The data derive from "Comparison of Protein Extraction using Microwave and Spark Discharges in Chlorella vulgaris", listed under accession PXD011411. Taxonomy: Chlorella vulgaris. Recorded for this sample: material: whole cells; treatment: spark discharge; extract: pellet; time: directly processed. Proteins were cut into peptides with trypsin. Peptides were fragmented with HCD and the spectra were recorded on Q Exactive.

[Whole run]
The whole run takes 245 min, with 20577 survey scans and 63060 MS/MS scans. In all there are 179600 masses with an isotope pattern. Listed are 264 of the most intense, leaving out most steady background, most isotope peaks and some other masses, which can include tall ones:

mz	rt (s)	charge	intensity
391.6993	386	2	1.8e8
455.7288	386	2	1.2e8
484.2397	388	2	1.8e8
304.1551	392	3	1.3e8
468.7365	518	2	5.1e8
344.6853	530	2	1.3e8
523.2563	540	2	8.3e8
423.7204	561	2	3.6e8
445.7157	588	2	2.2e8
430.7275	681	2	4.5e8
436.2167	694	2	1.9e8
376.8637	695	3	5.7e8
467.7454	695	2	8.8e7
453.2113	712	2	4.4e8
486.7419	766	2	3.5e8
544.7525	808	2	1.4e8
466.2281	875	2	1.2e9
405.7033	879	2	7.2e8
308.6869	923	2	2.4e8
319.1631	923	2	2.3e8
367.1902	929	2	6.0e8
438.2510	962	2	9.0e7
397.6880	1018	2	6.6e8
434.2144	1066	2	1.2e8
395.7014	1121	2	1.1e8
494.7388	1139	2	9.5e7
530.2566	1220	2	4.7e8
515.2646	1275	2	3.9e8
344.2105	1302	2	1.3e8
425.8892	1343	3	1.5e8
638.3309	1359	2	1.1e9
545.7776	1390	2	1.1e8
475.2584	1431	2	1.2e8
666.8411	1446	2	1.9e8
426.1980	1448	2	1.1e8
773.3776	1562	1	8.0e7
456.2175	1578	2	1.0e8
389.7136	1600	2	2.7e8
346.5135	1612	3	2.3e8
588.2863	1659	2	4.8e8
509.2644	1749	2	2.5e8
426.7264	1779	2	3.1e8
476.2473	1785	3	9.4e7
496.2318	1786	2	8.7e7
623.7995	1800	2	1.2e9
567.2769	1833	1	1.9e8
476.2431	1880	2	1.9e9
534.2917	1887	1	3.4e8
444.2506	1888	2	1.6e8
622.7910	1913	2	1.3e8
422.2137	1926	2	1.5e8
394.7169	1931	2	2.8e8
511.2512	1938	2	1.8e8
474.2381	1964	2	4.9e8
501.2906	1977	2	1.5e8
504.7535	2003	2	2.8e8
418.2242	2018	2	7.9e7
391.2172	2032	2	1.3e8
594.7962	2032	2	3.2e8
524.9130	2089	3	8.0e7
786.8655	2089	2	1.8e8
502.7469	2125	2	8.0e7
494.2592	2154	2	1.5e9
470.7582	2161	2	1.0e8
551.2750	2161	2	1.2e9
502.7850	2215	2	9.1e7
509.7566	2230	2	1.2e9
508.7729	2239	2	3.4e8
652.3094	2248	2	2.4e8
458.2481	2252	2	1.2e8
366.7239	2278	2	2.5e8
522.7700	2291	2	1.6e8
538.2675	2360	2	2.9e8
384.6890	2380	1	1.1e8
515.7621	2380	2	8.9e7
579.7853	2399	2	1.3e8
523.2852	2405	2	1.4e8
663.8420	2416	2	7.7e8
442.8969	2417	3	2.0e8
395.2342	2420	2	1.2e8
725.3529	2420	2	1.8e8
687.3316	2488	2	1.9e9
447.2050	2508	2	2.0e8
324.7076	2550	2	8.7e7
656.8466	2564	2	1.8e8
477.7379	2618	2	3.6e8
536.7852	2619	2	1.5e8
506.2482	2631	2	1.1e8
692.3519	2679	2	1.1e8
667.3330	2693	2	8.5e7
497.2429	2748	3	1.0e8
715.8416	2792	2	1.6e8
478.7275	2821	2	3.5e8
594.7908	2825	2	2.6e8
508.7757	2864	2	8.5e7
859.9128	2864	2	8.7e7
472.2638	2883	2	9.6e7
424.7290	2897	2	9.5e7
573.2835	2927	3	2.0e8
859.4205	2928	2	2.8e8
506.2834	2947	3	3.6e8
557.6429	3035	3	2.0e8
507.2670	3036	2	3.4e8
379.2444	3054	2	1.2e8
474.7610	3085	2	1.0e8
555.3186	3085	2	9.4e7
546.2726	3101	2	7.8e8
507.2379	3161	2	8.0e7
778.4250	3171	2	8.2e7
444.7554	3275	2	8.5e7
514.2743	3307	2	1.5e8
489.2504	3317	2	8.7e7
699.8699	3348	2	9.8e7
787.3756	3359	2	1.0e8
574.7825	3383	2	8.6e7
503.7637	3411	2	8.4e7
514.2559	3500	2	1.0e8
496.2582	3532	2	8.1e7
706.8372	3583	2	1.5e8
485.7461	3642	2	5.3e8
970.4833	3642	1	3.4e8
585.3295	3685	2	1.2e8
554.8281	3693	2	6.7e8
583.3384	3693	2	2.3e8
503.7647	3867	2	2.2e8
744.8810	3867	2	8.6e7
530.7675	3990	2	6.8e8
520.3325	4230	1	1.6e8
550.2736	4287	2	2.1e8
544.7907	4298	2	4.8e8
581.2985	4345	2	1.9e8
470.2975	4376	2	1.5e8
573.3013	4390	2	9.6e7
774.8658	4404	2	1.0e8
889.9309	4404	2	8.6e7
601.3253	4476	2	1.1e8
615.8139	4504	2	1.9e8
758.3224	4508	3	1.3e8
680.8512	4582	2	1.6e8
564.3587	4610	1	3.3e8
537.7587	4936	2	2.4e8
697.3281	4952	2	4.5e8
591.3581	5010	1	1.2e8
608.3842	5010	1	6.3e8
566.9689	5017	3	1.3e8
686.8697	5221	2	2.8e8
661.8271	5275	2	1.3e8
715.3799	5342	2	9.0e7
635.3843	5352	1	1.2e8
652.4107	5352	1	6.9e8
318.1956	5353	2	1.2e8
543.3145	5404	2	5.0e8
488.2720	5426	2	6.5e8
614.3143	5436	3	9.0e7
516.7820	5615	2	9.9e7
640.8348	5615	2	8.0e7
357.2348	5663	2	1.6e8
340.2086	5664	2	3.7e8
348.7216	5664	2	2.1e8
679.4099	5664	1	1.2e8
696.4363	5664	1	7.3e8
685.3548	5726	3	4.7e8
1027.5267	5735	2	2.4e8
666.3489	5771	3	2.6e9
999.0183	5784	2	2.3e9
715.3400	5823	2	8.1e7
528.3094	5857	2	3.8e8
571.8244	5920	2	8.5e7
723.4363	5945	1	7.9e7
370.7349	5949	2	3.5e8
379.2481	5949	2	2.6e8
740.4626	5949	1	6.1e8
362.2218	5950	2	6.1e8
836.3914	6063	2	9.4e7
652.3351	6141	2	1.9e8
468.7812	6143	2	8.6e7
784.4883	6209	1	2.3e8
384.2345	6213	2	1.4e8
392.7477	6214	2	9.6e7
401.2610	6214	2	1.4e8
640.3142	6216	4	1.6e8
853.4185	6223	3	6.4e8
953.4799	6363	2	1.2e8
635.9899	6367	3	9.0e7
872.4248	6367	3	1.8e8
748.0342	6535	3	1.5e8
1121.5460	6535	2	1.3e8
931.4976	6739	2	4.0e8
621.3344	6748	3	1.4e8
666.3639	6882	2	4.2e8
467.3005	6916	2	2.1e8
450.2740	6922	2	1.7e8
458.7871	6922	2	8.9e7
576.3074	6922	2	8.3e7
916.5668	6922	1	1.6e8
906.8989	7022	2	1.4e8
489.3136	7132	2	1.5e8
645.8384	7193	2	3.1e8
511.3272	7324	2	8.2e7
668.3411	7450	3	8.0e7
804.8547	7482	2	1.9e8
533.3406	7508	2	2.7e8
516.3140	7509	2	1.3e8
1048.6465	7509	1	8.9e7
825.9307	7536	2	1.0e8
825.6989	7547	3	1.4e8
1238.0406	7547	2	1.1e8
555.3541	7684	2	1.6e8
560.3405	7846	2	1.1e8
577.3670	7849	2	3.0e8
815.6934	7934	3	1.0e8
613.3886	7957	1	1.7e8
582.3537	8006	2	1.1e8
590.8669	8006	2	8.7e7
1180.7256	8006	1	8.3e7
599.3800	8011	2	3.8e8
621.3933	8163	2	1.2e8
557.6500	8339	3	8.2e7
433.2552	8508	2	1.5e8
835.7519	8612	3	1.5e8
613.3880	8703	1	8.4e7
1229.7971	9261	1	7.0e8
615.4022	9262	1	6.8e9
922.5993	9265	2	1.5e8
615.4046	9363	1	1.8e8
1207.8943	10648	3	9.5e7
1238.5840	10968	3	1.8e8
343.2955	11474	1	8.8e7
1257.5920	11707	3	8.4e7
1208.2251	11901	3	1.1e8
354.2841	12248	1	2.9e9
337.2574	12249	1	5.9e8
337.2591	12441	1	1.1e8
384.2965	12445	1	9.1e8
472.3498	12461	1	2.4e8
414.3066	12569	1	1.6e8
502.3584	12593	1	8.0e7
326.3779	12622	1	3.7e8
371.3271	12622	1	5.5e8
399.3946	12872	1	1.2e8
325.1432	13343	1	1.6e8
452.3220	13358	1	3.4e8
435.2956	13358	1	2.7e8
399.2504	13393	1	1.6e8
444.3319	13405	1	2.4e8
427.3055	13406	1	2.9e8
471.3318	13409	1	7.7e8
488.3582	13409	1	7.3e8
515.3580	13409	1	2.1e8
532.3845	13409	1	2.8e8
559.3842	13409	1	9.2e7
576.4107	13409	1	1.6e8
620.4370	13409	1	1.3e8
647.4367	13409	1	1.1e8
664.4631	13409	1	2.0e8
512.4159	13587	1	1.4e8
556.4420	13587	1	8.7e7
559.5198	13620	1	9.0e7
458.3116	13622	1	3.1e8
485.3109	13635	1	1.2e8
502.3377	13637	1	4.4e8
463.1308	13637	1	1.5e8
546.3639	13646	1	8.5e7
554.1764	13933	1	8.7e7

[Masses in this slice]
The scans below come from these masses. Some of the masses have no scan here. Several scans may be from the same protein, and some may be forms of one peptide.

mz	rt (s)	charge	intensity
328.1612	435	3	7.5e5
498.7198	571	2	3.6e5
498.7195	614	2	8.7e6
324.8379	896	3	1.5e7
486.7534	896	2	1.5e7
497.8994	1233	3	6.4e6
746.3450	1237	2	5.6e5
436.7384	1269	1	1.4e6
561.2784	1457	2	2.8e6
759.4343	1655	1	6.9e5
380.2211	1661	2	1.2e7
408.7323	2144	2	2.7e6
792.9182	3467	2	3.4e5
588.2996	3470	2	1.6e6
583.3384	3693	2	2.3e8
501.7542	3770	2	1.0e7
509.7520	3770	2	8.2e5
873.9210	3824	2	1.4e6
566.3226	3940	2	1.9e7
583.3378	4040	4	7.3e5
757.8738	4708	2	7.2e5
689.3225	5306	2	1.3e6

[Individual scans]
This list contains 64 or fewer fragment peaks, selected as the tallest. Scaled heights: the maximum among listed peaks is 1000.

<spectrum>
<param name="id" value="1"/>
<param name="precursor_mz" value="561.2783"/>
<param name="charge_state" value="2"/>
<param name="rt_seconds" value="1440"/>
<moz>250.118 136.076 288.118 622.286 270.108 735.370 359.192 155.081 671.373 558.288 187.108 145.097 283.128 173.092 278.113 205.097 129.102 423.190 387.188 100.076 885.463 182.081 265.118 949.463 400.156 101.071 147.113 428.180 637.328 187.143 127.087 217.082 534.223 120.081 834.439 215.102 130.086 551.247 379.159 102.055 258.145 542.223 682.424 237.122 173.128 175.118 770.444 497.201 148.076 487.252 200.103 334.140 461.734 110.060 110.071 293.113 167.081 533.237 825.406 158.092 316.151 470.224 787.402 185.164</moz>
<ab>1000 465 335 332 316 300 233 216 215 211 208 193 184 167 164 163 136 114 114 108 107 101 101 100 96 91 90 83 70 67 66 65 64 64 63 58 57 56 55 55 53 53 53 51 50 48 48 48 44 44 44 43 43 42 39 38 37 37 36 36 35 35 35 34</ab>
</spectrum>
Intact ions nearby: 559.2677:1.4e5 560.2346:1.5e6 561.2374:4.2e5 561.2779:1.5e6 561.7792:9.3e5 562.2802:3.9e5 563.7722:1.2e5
Assignments: [(101.07, "imm. Q"), (102.06, "imm. E"), (129.10, "y1-H2O"), (130.09, "y1-NH3"), (145.10, "a2"), (147.11, "y1"), (155.08, "b2-H2O"), (173.09, "b2"), (258.15, "y2-H2O"), (270.11, "b3-H2O"), (288.12, "b3"), (316.15, "int. TDV"), (359.19, "a4"), (387.19, "b4"), (423.19, "y3"), (487.25, "y4-CH4SO"), (533.24, "y4-H2O"), (534.22, "y4-NH3"), (551.25, "y4"), (558.29, "y5-CH4SO"), (622.29, "y5"), (671.37, "y6-CH4SO"), (735.37, "y6"), (770.44, "y7-CH4SO"), (834.44, "y7"), (885.46, "y8-CH4SO"), (949.46, "y8")]
Leading candidate: ATDVIAQM(ox)EK
Probability correct: 0.99

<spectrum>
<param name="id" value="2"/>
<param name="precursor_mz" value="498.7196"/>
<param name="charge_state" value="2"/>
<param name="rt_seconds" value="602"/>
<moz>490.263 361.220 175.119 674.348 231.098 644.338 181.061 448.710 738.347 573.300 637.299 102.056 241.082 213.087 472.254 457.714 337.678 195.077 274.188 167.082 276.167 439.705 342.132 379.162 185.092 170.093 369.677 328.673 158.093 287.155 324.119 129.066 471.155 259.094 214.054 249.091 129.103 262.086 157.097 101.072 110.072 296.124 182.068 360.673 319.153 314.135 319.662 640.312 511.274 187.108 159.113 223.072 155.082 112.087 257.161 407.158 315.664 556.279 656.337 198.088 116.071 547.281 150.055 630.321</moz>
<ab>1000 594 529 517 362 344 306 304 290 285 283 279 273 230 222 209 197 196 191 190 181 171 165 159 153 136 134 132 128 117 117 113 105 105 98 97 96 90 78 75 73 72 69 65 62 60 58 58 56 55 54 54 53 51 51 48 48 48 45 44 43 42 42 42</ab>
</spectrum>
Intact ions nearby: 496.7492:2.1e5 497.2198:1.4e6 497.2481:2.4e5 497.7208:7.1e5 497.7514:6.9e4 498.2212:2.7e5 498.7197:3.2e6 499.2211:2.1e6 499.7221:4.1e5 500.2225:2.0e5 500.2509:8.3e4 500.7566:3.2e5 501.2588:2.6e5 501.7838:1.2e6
Assignments: [(102.06, "a1"), (112.09, "imm. R-NH3"), (158.09, "y1-NH3"), (159.11, "int. SV-CO"), (175.12, "y1"), (187.11, "int. SV"), (231.10, "a2"), (241.08, "b2-H2O"), (249.09, "int. TM(ox)"), (257.16, "y2-NH3"), (259.09, "b2"), (274.19, "y2"), (287.16, "y5-CH4SO²⁺"), (319.15, "y5²⁺"), (337.68, "y6-CH4SO²⁺"), (342.13, "b3-H2O"), (360.67, "y6-H2O²⁺"), (361.22, "y3"), (369.68, "y6²⁺"), (472.25, "y4-H2O"), (490.26, "y4"), (573.30, "y5-CH4SO"), (637.30, "y5"), (674.35, "y6-CH4SO"), (738.35, "y6")]
Leading candidate: EETM(ox)ESVR
Probability correct: 0.99

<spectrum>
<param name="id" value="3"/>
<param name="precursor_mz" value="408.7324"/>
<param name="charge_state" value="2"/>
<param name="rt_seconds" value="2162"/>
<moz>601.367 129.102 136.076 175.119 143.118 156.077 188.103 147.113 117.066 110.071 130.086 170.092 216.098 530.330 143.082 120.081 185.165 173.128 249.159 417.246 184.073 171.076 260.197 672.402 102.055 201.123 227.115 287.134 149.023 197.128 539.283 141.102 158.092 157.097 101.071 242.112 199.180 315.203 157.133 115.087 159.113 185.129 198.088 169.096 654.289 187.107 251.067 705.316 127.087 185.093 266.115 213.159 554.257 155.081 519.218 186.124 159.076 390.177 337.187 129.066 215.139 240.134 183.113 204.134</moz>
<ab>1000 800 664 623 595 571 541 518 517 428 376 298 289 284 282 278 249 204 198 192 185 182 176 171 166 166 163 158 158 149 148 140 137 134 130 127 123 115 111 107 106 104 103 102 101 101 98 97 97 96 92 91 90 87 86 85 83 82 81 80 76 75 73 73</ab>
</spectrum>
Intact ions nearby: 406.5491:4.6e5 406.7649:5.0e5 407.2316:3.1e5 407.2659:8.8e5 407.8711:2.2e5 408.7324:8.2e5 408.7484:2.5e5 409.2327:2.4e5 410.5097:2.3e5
Assignments: [(102.06, "imm. E"), (117.07, "a1"), (158.09, "y1-NH3"), (175.12, "y1"), (188.10, "a2"), (198.09, "b2-H2O"), (216.10, "b2"), (287.13, "b3"), (417.25, "y3"), (530.33, "y4"), (601.37, "y5"), (672.40, "y6")]
Leading candidate: (cam)-SAALLER
Probability correct: 0.85

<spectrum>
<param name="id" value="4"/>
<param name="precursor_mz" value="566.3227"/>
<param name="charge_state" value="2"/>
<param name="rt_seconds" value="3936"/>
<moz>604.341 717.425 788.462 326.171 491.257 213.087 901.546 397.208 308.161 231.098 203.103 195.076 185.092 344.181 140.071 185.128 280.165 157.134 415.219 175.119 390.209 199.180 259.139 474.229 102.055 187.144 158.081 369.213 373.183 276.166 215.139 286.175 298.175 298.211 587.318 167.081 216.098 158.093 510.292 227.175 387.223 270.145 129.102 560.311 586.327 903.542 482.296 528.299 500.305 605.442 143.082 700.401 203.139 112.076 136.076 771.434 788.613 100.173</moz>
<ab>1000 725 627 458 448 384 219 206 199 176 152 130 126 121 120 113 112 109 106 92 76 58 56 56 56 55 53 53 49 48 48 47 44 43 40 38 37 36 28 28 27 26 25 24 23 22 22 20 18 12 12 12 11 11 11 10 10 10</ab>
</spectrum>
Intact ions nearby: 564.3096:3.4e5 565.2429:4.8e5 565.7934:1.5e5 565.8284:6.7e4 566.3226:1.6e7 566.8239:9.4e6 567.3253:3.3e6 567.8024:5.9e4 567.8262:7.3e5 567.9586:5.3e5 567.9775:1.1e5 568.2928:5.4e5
Assignments: [(102.06, "a1"), (157.13, "int. LA-CO"), (158.09, "y1-NH3"), (175.12, "y1"), (185.13, "int. LA"), (187.14, "int. TL-CO"), (199.18, "int. II-CO"), (203.10, "a2"), (213.09, "b2-H2O"), (215.14, "int. TL"), (216.10, "int. TN"), (227.18, "int. II"), (231.10, "b2"), (259.14, "y2-NH3"), (276.17, "y2"), (286.18, "int. TLA"), (298.21, "int. LAI"), (326.17, "b3-H2O"), (344.18, "b3"), (373.18, "y3-NH3"), (387.22, "a4"), (390.21, "y3"), (397.21, "b4-H2O"), (415.22, "b4"), (474.23, "y4-NH3"), (491.26, "y4"), (500.31, "a5"), (510.29, "b5-H2O"), (528.30, "b5"), (586.33, "y5-H2O"), (587.32, "y5-NH3"), (604.34, "y5"), (700.40, "y6-NH3"), (717.43, "y6"), (771.43, "y7-NH3"), (788.46, "y7"), (901.55, "y8")]
Leading candidate: ETLAIITNTR
Probability correct: 0.99

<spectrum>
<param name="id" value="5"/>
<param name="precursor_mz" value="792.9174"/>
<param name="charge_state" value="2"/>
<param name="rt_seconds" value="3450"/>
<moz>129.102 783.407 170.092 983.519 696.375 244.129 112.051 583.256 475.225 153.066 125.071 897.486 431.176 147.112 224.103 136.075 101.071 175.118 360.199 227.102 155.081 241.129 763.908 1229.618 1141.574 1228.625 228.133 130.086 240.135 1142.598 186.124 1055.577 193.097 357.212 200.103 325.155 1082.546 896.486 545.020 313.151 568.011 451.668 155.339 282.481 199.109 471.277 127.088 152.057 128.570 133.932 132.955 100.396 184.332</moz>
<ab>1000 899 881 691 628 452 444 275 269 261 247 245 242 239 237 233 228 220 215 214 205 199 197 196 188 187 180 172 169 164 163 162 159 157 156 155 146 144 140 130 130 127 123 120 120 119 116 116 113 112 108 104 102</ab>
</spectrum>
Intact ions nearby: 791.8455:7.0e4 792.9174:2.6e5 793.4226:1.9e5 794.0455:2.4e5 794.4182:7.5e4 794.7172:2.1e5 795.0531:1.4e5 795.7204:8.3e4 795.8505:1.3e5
Assignments: [(101.07, "imm. Q"), (175.12, "y1"), (244.13, "b3"), (313.15, "int. SPQ"), (357.21, "b4"), (696.38, "y6"), (783.41, "y7"), (896.49, "y8"), (983.52, "y9"), (1228.63, "y12"), (1229.62, "y12 iso1")]
Leading candidate: SGVLSSASISPQPAQR
Probability correct: 0.99

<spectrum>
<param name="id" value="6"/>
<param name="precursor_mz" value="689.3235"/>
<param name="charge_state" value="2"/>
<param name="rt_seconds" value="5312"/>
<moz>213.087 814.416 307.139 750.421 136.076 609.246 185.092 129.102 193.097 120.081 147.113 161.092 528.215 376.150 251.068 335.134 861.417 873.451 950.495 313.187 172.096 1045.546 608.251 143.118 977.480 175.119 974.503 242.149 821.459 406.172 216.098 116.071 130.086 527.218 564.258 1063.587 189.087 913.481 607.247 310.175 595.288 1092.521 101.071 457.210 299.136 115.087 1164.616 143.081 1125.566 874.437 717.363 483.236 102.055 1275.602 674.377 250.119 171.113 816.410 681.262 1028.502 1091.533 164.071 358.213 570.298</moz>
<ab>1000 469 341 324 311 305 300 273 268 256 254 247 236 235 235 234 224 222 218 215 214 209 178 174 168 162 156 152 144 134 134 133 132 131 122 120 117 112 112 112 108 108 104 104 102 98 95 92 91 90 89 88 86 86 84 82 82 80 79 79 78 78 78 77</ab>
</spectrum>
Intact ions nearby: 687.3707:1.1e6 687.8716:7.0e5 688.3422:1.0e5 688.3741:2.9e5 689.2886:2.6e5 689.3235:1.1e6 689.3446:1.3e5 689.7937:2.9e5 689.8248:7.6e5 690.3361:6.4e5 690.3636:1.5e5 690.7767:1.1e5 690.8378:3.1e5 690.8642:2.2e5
Assignments: [(120.08, "imm. F"), (129.10, "y1-H2O"), (130.09, "y1-NH3"), (136.08, "imm. Y"), (147.11, "y1"), (161.09, "a2"), (189.09, "b2"), (310.18, "y2"), (358.21, "int. PFL"), (376.15, "int. PDY"), (457.21, "y3"), (570.30, "y4"), (595.29, "y9²⁺"), (717.36, "y5"), (750.42, "y6-CH4SO"), (814.42, "y6"), (913.48, "y7-CH4SO"), (977.48, "y7"), (1028.50, "y8-CH4SO"), (1125.57, "y9-CH4SO")]
Leading candidate: TSPDYPFLM(ox)YK
Probability correct: 0.99

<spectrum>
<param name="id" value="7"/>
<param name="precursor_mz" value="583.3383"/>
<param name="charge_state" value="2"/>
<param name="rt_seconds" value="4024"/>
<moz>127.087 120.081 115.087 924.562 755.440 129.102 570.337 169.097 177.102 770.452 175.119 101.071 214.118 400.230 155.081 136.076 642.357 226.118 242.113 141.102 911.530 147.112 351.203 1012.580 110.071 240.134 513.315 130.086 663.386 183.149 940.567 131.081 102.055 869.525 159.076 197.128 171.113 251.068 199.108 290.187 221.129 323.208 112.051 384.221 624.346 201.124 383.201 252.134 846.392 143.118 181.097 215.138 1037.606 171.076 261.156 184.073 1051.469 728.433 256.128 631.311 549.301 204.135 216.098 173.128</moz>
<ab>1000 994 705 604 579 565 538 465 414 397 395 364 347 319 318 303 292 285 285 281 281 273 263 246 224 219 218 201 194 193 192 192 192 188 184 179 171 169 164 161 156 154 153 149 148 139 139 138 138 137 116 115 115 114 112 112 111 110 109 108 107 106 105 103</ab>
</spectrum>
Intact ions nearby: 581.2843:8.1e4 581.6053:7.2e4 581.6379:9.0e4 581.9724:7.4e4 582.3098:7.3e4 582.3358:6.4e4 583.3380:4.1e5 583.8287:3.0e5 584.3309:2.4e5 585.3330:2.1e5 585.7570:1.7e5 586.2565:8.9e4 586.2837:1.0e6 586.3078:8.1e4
Assignments: [(101.07, "a1"), (175.12, "y1"), (226.12, "b2"), (624.35, "y6-H2O"), (642.36, "y6"), (770.45, "y7"), (940.57, "y9"), (1037.61, "y10")]
Leading candidate: QPGLKDALPAR
Probability correct: 0.65
Likely interfering peptide: GPTGVLEIPQR (2+), giving b2 155.08, b3 256.13, y3 400.23, y4 513.32, y6 755.44, y8 911.53, y9 1012.58

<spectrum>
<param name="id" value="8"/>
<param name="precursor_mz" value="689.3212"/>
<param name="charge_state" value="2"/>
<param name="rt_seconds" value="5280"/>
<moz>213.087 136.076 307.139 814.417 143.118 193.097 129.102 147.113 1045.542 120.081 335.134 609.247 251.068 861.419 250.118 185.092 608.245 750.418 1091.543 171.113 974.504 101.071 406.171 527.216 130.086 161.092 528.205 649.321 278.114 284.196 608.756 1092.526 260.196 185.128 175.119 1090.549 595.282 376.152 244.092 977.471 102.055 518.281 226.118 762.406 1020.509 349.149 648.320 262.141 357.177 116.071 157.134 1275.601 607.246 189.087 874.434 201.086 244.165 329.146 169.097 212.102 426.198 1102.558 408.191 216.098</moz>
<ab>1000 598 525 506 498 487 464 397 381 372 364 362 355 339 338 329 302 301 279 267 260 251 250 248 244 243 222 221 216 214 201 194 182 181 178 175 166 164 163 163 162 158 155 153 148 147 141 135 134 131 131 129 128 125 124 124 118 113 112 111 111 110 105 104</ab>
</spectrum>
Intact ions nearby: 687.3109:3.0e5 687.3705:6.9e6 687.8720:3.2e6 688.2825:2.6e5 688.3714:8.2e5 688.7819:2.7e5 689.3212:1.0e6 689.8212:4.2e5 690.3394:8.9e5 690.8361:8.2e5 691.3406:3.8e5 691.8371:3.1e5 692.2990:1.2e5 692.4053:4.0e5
Same precursor as scan 6. The peaks in common include scan 6's b2, y1, y6, y7 and y9²⁺.
Assignments: [(120.08, "imm. F"), (129.10, "y1-H2O"), (130.09, "y1-NH3"), (136.08, "imm. Y"), (147.11, "y1"), (161.09, "a2"), (189.09, "b2"), (595.28, "y9²⁺"), (750.42, "y6-CH4SO"), (814.42, "y6"), (977.47, "y7")]
Leading candidate: TSPDYPFLM(ox)YK
Probability correct: 0.99

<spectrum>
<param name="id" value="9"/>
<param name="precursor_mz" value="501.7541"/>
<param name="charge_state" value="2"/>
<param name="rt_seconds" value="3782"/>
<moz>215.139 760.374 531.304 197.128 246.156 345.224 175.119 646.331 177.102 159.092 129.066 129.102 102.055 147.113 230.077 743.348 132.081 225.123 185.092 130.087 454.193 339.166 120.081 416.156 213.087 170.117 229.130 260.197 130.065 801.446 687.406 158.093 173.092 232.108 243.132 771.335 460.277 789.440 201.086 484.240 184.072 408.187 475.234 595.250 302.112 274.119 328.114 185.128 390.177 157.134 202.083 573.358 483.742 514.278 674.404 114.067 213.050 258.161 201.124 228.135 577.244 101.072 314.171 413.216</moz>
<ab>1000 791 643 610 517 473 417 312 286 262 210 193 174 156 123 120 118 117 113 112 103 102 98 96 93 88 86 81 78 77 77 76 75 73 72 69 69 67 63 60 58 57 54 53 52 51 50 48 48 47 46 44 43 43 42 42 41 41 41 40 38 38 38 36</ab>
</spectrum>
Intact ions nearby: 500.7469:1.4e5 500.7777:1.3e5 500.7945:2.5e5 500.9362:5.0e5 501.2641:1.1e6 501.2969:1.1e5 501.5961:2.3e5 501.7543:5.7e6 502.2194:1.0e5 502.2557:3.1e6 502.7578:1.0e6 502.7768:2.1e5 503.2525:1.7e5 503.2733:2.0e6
Assignments: [(102.06, "a1"), (158.09, "y1-NH3"), (159.09, "imm. W"), (175.12, "y1"), (202.08, "int. ND-CO"), (215.14, "a2"), (225.12, "b2-H2O"), (228.14, "int. IN"), (229.13, "y2-NH3"), (230.08, "int. ND"), (243.13, "b2"), (246.16, "y2"), (274.12, "int. DW-CO"), (302.11, "int. DW"), (339.17, "b3-H2O"), (345.22, "y3"), (416.16, "int. NDW"), (454.19, "b4-H2O"), (514.28, "y4-NH3"), (531.30, "y4"), (646.33, "y5"), (743.35, "y6-NH3"), (760.37, "y6")]
Leading candidate: EINDWVAR
Probability correct: 0.99

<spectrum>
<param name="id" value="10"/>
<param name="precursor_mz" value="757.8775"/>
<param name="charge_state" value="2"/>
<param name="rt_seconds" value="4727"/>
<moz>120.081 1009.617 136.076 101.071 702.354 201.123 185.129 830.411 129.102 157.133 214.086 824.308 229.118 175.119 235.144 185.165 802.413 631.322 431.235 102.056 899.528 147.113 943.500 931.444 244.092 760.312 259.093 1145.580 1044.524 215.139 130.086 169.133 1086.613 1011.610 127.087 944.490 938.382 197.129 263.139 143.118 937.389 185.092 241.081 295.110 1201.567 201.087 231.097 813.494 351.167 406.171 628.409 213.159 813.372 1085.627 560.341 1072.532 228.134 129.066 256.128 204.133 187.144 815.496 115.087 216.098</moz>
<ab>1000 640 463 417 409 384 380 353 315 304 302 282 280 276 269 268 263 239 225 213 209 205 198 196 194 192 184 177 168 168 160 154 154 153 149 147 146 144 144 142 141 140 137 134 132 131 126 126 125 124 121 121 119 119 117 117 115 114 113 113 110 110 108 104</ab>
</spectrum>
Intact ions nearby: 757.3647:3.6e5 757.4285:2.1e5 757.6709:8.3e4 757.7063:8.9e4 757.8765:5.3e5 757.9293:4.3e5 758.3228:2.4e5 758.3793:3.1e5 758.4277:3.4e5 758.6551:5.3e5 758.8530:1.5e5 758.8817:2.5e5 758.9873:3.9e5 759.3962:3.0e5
Assignments: [(101.07, "imm. Q"), (102.06, "imm. E"), (157.13, "a2"), (175.12, "y1"), (185.13, "b2"), (431.24, "y4"), (631.32, "y6"), (702.35, "y7"), (813.37, "y8-NH3"), (830.41, "y8"), (943.50, "y9"), (1072.53, "y10"), (1201.57, "y11")]
Leading candidate: ALEEELQAAEAANR
Probability correct: 0.99

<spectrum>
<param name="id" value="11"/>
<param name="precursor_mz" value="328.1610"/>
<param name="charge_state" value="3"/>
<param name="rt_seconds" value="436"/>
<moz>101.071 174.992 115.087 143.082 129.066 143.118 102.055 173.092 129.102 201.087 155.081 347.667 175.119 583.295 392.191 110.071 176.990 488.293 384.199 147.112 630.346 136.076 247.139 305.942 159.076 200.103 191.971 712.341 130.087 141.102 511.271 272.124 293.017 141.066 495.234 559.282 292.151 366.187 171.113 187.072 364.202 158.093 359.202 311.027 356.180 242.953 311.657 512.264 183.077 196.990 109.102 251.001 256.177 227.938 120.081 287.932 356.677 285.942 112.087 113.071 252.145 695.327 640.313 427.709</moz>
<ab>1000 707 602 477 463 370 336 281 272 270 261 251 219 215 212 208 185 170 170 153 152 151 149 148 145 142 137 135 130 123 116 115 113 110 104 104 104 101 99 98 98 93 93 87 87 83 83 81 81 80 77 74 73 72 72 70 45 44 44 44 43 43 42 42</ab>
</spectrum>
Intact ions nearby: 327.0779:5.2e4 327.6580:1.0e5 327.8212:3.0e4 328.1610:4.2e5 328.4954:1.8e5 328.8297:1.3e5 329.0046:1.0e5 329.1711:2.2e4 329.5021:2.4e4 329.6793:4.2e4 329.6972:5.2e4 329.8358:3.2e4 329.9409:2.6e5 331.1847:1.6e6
Assignments: [(101.07, "a1"), (102.06, "imm. E"), (110.07, "imm. H"), (112.09, "imm. R-NH3"), (158.09, "y1-NH3"), (175.12, "y1"), (183.08, "b2-NH3"), (200.10, "b2"), (272.12, "int. AAE"), (347.67, "y6-H2O²⁺"), (356.68, "y6²⁺"), (366.19, "y3-NH3"), (392.19, "y7²⁺"), (427.71, "y8²⁺"), (495.23, "y4-NH3"), (512.26, "y4"), (712.34, "y6")]
Leading candidate: QAAAEEAHR
Probability correct: 0.90
Competing matches: QAAEAEAHR, 0.05
Two adjacent residues could be the other way round.

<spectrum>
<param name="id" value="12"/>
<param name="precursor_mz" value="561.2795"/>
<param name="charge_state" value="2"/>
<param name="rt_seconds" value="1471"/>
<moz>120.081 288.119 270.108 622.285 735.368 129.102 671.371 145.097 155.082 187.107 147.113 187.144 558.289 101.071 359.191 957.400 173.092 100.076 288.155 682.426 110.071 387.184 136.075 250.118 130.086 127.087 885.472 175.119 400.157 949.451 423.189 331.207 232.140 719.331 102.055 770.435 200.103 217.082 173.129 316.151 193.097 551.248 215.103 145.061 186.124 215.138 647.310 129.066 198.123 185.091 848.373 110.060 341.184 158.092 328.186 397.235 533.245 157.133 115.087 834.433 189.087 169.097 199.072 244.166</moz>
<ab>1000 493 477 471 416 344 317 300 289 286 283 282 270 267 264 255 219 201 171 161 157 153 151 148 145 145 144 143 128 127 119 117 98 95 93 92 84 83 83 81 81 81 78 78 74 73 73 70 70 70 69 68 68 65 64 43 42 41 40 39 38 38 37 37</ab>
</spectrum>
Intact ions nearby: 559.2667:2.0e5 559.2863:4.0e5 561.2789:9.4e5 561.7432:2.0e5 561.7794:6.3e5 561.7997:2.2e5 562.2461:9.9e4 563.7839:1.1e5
Same precursor as scan 1. Recurring here: that scan's b3, b4, y1, y3, y4, y5, y6 and y7.
Assignments: [(101.07, "imm. Q"), (102.06, "imm. E"), (129.10, "y1-H2O"), (130.09, "y1-NH3"), (145.10, "a2"), (147.11, "y1"), (155.08, "b2-H2O"), (173.09, "b2"), (270.11, "b3-H2O"), (288.12, "b3"), (316.15, "int. TDV"), (328.19, "int. DVI"), (359.19, "a4"), (387.18, "b4"), (423.19, "y3"), (551.25, "y4"), (558.29, "y5-CH4SO"), (622.29, "y5"), (671.37, "y6-CH4SO"), (735.37, "y6"), (770.44, "y7-CH4SO"), (834.43, "y7")]
Leading candidate: ATDVIAQM(ox)EK
Probability correct: 0.99

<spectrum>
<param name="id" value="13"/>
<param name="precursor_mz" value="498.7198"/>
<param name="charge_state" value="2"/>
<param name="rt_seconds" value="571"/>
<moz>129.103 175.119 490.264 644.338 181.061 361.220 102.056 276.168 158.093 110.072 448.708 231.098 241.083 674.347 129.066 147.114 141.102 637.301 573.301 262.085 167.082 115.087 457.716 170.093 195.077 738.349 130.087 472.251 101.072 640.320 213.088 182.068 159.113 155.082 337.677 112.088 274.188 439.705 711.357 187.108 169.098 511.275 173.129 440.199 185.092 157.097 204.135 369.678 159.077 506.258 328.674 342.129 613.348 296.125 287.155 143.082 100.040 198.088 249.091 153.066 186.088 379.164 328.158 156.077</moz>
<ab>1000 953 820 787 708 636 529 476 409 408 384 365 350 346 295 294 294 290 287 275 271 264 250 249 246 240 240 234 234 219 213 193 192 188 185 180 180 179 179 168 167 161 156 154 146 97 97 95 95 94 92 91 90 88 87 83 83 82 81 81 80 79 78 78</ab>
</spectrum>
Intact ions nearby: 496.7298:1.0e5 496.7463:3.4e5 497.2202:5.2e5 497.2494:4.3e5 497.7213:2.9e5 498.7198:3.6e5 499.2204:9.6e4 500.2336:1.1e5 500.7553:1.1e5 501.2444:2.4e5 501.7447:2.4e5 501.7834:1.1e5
Same precursor as scan 2. Recurring here: scan 2's y1, y2, y3, y4, y5, y6 and y6²⁺.
Assignments: [(102.06, "a1"), (112.09, "imm. R-NH3"), (158.09, "y1-NH3"), (175.12, "y1"), (231.10, "a2"), (241.08, "b2-H2O"), (274.19, "y2"), (337.68, "y6-CH4SO²⁺"), (342.13, "b3-H2O"), (361.22, "y3"), (369.68, "y6²⁺"), (472.25, "y4-H2O"), (490.26, "y4"), (573.30, "y5-CH4SO"), (637.30, "y5"), (674.35, "y6-CH4SO"), (738.35, "y6")]
Leading candidate: EETM(ox)ESVR
Probability correct: 0.99

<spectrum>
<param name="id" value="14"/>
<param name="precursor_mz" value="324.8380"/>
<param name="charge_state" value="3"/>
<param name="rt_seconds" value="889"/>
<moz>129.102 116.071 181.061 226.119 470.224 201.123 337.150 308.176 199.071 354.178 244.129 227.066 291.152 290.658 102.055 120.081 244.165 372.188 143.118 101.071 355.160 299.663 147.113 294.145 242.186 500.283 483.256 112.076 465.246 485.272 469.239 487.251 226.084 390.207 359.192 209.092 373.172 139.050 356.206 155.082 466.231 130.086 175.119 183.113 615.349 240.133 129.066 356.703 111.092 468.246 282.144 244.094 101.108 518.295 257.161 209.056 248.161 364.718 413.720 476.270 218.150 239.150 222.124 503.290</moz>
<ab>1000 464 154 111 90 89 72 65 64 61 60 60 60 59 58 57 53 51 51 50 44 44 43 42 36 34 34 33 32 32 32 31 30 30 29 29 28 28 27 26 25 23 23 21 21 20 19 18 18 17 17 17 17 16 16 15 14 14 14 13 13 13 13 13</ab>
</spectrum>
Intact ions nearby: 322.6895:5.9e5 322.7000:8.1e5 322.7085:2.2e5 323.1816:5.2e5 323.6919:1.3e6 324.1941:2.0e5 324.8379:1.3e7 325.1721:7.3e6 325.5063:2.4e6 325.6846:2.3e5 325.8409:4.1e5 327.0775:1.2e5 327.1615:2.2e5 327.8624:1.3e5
Assignments: [(101.07, "imm. Q"), (101.11, "imm. K"), (102.06, "a1"), (116.07, "y1"), (227.07, "b2-H2O"), (244.13, "y4²⁺"), (244.17, "y2"), (299.66, "y5-NH3²⁺"), (308.18, "y5²⁺"), (356.21, "y6-NH3²⁺"), (359.19, "y3"), (364.72, "y6²⁺"), (372.19, "int. KQD"), (413.72, "y7-NH3²⁺"), (468.25, "b4-H2O"), (469.24, "y4-H2O"), (470.22, "y4-NH3"), (485.27, "int. DLKQ"), (487.25, "y4"), (500.28, "int. KQDK"), (615.35, "y5")]
Leading candidate: EDLKQDKP
Probability correct: 0.90

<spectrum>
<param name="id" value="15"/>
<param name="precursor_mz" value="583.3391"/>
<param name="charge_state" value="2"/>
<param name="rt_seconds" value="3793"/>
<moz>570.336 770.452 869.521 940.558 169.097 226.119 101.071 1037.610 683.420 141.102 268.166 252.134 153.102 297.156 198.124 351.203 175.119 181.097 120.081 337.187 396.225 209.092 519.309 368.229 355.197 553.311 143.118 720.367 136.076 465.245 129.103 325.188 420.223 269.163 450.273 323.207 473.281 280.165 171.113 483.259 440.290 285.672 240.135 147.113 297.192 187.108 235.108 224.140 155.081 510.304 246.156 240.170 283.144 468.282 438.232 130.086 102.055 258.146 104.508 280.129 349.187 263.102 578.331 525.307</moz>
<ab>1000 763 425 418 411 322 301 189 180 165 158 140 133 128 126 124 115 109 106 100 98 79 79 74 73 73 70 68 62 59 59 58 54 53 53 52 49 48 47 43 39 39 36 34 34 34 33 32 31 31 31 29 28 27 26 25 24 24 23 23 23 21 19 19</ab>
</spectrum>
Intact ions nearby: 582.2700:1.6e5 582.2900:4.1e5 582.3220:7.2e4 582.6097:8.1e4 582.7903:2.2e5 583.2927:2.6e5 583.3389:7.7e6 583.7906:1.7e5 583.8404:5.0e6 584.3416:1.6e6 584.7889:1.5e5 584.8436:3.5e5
Assignments: [(101.07, "a1"), (175.12, "y1"), (198.12, "a2"), (209.09, "b2-NH3"), (226.12, "b2"), (246.16, "y2"), (268.17, "int. PGL"), (368.23, "a4"), (396.23, "b4"), (510.30, "y5-NH3"), (519.31, "y10²⁺"), (770.45, "y7"), (940.56, "y9"), (1037.61, "y10")]
Leading candidate: QPGLKDALPAR
Probability correct: 0.65

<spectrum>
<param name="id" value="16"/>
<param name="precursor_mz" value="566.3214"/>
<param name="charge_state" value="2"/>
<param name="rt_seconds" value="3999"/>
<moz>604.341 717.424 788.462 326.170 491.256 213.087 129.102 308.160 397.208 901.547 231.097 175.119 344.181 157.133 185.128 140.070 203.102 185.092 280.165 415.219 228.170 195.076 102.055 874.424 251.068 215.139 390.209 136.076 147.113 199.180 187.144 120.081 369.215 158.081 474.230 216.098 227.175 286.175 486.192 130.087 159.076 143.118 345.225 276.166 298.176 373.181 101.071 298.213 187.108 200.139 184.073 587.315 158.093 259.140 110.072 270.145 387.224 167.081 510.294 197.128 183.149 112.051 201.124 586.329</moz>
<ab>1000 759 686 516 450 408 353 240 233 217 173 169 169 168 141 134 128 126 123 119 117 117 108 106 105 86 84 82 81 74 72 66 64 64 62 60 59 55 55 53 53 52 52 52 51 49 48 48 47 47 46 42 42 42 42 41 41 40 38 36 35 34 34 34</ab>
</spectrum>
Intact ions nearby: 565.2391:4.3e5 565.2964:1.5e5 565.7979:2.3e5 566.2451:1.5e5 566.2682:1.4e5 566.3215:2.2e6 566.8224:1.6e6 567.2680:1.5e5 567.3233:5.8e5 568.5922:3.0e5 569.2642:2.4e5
The same precursor as scan 4. Shared peaks include scan 4's y1, y2, y3, y4, y5, y6, y7 and y8.
Assignments: [(102.06, "a1"), (157.13, "int. LA-CO"), (158.09, "y1-NH3"), (175.12, "y1"), (185.13, "int. LA"), (187.14, "int. TL-CO"), (197.13, "int. TL-H2O"), (199.18, "int. II-CO"), (203.10, "a2"), (213.09, "b2-H2O"), (215.14, "int. TL"), (216.10, "int. TN"), (227.18, "int. II"), (231.10, "b2"), (259.14, "y2-NH3"), (276.17, "y2"), (286.18, "int. TLA"), (298.21, "int. LAI"), (326.17, "b3-H2O"), (344.18, "b3"), (373.18, "y3-NH3"), (387.22, "a4"), (390.21, "y3"), (397.21, "b4-H2O"), (415.22, "b4"), (474.23, "y4-NH3"), (491.26, "y4"), (510.29, "b5-H2O"), (586.33, "y5-H2O"), (587.32, "y5-NH3"), (604.34, "y5"), (717.42, "y6"), (788.46, "y7"), (901.55, "y8")]
Leading candidate: ETLAIITNTR
Probability correct: 0.99

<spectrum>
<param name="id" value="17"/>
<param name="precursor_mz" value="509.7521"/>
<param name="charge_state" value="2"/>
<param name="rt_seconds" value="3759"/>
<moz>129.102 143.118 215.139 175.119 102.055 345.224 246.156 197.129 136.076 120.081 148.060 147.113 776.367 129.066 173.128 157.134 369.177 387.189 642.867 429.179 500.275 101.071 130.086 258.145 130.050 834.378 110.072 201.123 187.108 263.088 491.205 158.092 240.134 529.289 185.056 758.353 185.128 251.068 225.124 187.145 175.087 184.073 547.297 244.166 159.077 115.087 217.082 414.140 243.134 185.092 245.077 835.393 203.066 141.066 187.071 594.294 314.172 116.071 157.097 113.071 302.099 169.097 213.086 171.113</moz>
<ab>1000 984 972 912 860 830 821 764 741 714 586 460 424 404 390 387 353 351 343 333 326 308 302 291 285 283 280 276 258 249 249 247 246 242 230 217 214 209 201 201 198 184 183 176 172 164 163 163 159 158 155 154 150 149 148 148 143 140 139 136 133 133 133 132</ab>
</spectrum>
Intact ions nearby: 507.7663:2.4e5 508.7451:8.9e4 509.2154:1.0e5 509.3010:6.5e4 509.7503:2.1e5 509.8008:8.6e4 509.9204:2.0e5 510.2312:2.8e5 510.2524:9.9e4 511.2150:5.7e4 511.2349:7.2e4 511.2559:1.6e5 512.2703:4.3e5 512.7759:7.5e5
Compared with scan 9, the neutral mass is about 16.00 Da heavier. Shared peaks include that scan's b2, y1, y2 and y3. Shifted by that mass: scan 9's y4 to 547.30, y6 to 776.37.
Assignments: [(102.06, "a1"), (158.09, "y1-NH3"), (175.12, "y1"), (215.14, "a2"), (225.12, "b2-H2O"), (243.13, "b2"), (246.16, "y2"), (345.22, "y3"), (529.29, "y4-H2O"), (547.30, "y4"), (758.35, "y6-H2O"), (776.37, "y6")]
Leading candidate: EINDW(ox)VAR
Probability correct: 0.90

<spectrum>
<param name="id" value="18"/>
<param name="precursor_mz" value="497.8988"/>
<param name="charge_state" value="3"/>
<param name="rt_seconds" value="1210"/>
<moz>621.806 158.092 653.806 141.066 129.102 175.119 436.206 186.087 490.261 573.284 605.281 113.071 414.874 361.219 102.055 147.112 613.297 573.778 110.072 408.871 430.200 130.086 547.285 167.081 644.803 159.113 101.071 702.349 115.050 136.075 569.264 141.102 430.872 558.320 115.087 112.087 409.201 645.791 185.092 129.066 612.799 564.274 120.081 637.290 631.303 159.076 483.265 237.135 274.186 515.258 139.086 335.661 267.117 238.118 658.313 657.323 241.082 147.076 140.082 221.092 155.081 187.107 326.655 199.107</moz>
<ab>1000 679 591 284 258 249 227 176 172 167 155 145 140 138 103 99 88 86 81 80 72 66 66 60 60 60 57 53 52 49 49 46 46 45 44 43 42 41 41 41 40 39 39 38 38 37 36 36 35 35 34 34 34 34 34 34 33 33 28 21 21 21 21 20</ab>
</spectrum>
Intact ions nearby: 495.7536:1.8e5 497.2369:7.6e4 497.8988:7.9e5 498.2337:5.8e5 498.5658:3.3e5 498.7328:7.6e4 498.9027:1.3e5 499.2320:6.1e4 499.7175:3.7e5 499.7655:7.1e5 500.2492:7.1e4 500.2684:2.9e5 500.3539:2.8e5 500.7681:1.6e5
Relative to scan 13, this peptide measures about 495.25 Da heavier. Recurring here: scan 13's y1, y2, y3, y4 and y5.
Assignments: [(102.06, "imm. E"), (112.09, "imm. R-NH3"), (158.09, "a2"), (175.12, "y1"), (186.09, "b2"), (274.19, "y2"), (361.22, "y3"), (436.21, "y11³⁺"), (490.26, "y4"), (569.26, "int. PGREE"), (573.28, "y10-CH4SO²⁺"), (605.28, "y10²⁺"), (621.81, "y11-CH4SO²⁺"), (637.29, "y5"), (644.80, "y11-H2O²⁺"), (653.81, "y11²⁺")]
Leading candidate: NAPGREETM(ox)ESVR
Probability correct: 0.99

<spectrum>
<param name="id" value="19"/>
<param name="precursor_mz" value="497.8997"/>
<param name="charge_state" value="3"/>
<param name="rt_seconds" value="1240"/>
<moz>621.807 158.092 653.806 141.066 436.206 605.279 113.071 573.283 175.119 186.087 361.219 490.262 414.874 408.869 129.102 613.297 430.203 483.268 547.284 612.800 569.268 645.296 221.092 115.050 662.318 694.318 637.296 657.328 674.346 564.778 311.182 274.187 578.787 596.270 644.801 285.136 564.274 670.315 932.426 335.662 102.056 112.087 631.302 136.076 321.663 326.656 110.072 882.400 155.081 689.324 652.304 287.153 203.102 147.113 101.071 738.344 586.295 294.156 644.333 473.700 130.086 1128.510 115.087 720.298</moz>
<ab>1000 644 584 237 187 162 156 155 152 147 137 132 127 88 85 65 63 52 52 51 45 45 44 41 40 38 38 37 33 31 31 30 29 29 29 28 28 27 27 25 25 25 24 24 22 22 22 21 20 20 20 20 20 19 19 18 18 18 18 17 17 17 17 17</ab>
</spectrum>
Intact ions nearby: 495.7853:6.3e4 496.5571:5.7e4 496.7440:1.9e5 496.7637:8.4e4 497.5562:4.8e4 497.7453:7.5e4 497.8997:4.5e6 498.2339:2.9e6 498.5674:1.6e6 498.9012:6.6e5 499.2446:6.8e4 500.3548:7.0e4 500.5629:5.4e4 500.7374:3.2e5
Same precursor as scan 18. Shared peaks include that scan's y1, y2, y3, y4, y5, y10²⁺, y11²⁺ and y11³⁺.
Assignments: [(102.06, "imm. E"), (112.09, "imm. R-NH3"), (158.09, "a2"), (175.12, "y1"), (186.09, "b2"), (274.19, "y2"), (311.18, "int. PGR"), (361.22, "y3"), (436.21, "y11³⁺"), (490.26, "y4"), (569.27, "int. PGREE"), (573.28, "y10-CH4SO²⁺"), (596.27, "y10-H2O²⁺"), (605.28, "y10²⁺"), (621.81, "y11-CH4SO²⁺"), (637.30, "y5"), (644.80, "y11-H2O²⁺"), (645.30, "y11-NH3²⁺"), (653.81, "y11²⁺"), (657.33, "y12-CH4SO²⁺"), (670.32, "int. PGREET"), (674.35, "y6-CH4SO"), (689.32, "y12²⁺"), (738.34, "y6"), (932.43, "y8-CH4SO")]
Leading candidate: NAPGREETM(ox)ESVR
Probability correct: 0.99

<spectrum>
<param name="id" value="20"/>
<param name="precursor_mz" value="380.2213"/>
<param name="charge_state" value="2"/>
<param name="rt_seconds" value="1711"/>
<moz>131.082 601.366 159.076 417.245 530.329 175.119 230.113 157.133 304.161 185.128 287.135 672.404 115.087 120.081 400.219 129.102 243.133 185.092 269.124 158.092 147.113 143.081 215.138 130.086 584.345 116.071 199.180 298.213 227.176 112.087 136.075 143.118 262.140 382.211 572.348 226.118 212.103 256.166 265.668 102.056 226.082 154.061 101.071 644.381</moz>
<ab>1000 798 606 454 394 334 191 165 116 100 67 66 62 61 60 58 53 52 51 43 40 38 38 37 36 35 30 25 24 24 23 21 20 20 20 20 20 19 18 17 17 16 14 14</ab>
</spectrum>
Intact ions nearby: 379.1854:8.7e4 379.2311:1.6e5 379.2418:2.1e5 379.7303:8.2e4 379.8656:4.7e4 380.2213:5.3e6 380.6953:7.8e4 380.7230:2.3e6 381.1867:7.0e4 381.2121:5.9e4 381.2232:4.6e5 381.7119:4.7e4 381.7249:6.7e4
Against scan 3, this peptide measures about 57.02 Da lighter. The peaks in common include that scan's y1, y3, y4, y5 and y6. Shifted by that mass: scan 3's b2 to 159.08, b3 to 230.11.
Assignments: [(102.06, "imm. E"), (112.09, "imm. R-NH3"), (115.09, "int. AA-CO"), (131.08, "a2"), (143.08, "int. AA"), (157.13, "int. AL-CO"), (158.09, "y1-NH3"), (159.08, "b2"), (175.12, "y1"), (185.13, "int. AL"), (199.18, "int. LL-CO"), (212.10, "b3-H2O"), (215.14, "int. LE-CO"), (227.18, "int. LL"), (230.11, "b3"), (243.13, "int. LE"), (256.17, "int. AAL"), (265.67, "y4²⁺"), (287.14, "y2-NH3"), (298.21, "int. ALL"), (304.16, "y2"), (400.22, "y3-NH3"), (417.25, "y3"), (530.33, "y4"), (584.35, "y5-NH3"), (601.37, "y5"), (672.40, "y6")]
Leading candidate: SAALLER
Probability correct: 0.99

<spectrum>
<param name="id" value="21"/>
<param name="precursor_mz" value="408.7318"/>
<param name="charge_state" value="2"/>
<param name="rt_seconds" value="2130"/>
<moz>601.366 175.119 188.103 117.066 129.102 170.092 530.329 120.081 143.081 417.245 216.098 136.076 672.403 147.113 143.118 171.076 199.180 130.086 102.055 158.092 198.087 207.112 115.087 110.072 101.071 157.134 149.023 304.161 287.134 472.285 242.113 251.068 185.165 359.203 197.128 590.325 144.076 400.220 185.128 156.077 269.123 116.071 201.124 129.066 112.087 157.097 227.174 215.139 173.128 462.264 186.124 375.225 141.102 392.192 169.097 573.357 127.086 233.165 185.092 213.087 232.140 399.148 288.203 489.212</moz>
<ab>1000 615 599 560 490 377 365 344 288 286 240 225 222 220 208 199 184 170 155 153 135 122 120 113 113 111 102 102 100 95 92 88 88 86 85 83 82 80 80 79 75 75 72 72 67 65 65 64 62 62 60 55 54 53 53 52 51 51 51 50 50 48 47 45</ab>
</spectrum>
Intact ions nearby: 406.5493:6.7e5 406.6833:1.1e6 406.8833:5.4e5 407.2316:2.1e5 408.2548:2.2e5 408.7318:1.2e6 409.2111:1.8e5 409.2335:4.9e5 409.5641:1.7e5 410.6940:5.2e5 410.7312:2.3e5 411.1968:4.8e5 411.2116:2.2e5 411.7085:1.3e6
Same precursor as scan 3. Shared peaks include that scan's b2, b3, y1, y3, y4, y5 and y6.
Assignments: [(102.06, "imm. E"), (112.09, "imm. R-NH3"), (115.09, "int. AA-CO"), (117.07, "a1"), (143.08, "int. AA"), (157.13, "int. AL-CO"), (158.09, "y1-NH3"), (175.12, "y1"), (185.13, "int. AL"), (188.10, "a2"), (198.09, "b2-H2O"), (199.18, "int. LL-CO"), (216.10, "b2"), (227.17, "int. LL"), (269.12, "b3-H2O"), (287.13, "b3"), (304.16, "y2"), (400.22, "b4"), (417.25, "y3"), (530.33, "y4"), (601.37, "y5"), (672.40, "y6")]
Leading candidate: (cam)-SAALLER
Probability correct: 0.85

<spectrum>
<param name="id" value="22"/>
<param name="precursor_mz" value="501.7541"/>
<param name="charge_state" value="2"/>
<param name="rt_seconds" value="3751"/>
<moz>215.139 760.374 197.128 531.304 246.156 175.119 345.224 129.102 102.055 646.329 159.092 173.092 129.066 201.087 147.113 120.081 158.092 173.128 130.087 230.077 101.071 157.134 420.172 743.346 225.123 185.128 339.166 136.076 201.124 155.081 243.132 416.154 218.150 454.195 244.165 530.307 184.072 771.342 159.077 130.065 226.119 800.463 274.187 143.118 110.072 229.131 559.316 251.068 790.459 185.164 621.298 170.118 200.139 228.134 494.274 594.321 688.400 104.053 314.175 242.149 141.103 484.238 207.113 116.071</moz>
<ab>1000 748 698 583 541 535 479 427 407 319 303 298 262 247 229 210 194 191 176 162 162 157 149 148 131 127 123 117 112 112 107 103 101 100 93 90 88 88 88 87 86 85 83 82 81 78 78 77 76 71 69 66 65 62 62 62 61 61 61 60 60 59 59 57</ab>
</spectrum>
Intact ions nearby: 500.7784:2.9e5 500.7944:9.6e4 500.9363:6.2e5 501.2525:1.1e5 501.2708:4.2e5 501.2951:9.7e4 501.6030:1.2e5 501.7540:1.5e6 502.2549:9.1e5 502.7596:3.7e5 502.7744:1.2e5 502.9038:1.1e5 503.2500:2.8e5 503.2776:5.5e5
The same precursor as scan 9. Shared peaks include that scan's b2, y1, y2, y3, y4, y5 and y6.
Assignments: [(102.06, "a1"), (158.09, "y1-NH3"), (159.09, "imm. W"), (175.12, "y1"), (200.14, "int. IN-CO"), (215.14, "a2"), (225.12, "b2-H2O"), (228.13, "int. IN"), (229.13, "y2-NH3"), (230.08, "int. ND"), (243.13, "b2"), (246.16, "y2"), (339.17, "b3-H2O"), (345.22, "y3"), (416.15, "int. NDW"), (454.20, "b4-H2O"), (531.30, "y4"), (646.33, "y5"), (743.35, "y6-NH3"), (760.37, "y6")]
Leading candidate: EINDWVAR
Probability correct: 0.99

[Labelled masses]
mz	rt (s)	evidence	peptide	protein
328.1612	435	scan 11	QAAAEEAHR	Uncharacterized protein (A0A9D4TMT9)
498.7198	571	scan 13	EETM(ox)ESVR	Uncharacterized protein (A0A9D4TNQ8)
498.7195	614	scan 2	EETM(ox)ESVR	Uncharacterized protein (A0A9D4TNQ8)
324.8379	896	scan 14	EDLKQDKP	Uncharacterized protein (A0A9D4YWX8)
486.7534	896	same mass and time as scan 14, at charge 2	EDLKQDKP	Uncharacterized protein (A0A9D4YWX8)
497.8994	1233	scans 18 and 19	NAPGREETM(ox)ESVR	Uncharacterized protein (A0A9D4TNQ8)
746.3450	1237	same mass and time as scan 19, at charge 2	NAPGREETM(ox)ESVR	Uncharacterized protein (A0A9D4TNQ8)
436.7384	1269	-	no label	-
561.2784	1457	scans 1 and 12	ATDVIAQM(ox)EK	Uncharacterized protein (A0A9D4TEY6)
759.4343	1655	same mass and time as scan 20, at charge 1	SAALLER	Uncharacterized protein (A0A9D4TNQ8)
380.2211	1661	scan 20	SAALLER	Uncharacterized protein (A0A9D4TNQ8)
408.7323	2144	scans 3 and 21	(cam)-SAALLER	Uncharacterized protein (A0A9D4TNQ8)
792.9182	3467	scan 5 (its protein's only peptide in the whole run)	SGVLSSASISPQPAQR	Uncharacterized protein (A0A9D4YZU9) (rests on one peptide)
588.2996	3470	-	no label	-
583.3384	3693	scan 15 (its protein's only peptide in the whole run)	QPGLKDALPAR (uncertain)	Uncharacterized protein (A0A9D4TW27), if the peptide is right (rests on one peptide)
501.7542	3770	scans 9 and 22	EINDWVAR	Uncharacterized protein (A0A9D4TNQ8)
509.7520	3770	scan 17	EINDW(ox)VAR	Uncharacterized protein (A0A9D4TNQ8)
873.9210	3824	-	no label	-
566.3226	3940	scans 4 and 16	ETLAIITNTR	Uncharacterized protein (A0A9D4TNQ8)
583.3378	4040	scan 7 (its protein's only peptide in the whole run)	QPGLKDALPAR (uncertain)	Uncharacterized protein (A0A9D4TW27), if the peptide is right (rests on one peptide)
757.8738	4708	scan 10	ALEEELQAAEAANR	S1 motif domain-containing protein (A0A9D4Z2C4)
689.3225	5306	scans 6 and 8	TSPDYPFLM(ox)YK	Uncharacterized protein (A0A9D4TEY6)

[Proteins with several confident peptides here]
- Scans 1, 6, 8 and 12: 2 peptides of Uncharacterized protein (D9Q98_009761, A0A9D4TEY6). These scans cover residues 23-32 and 72-82 of its 98 residues.
- Scans 2, 3, 4, 9, 13, 16, 17, 18, 19, 20, 21 and 22: 5 peptides of Uncharacterized protein (D9Q98_005143, A0A9D4TNQ8). These scans cover residues 81-110 and 112-119 of its 178 residues.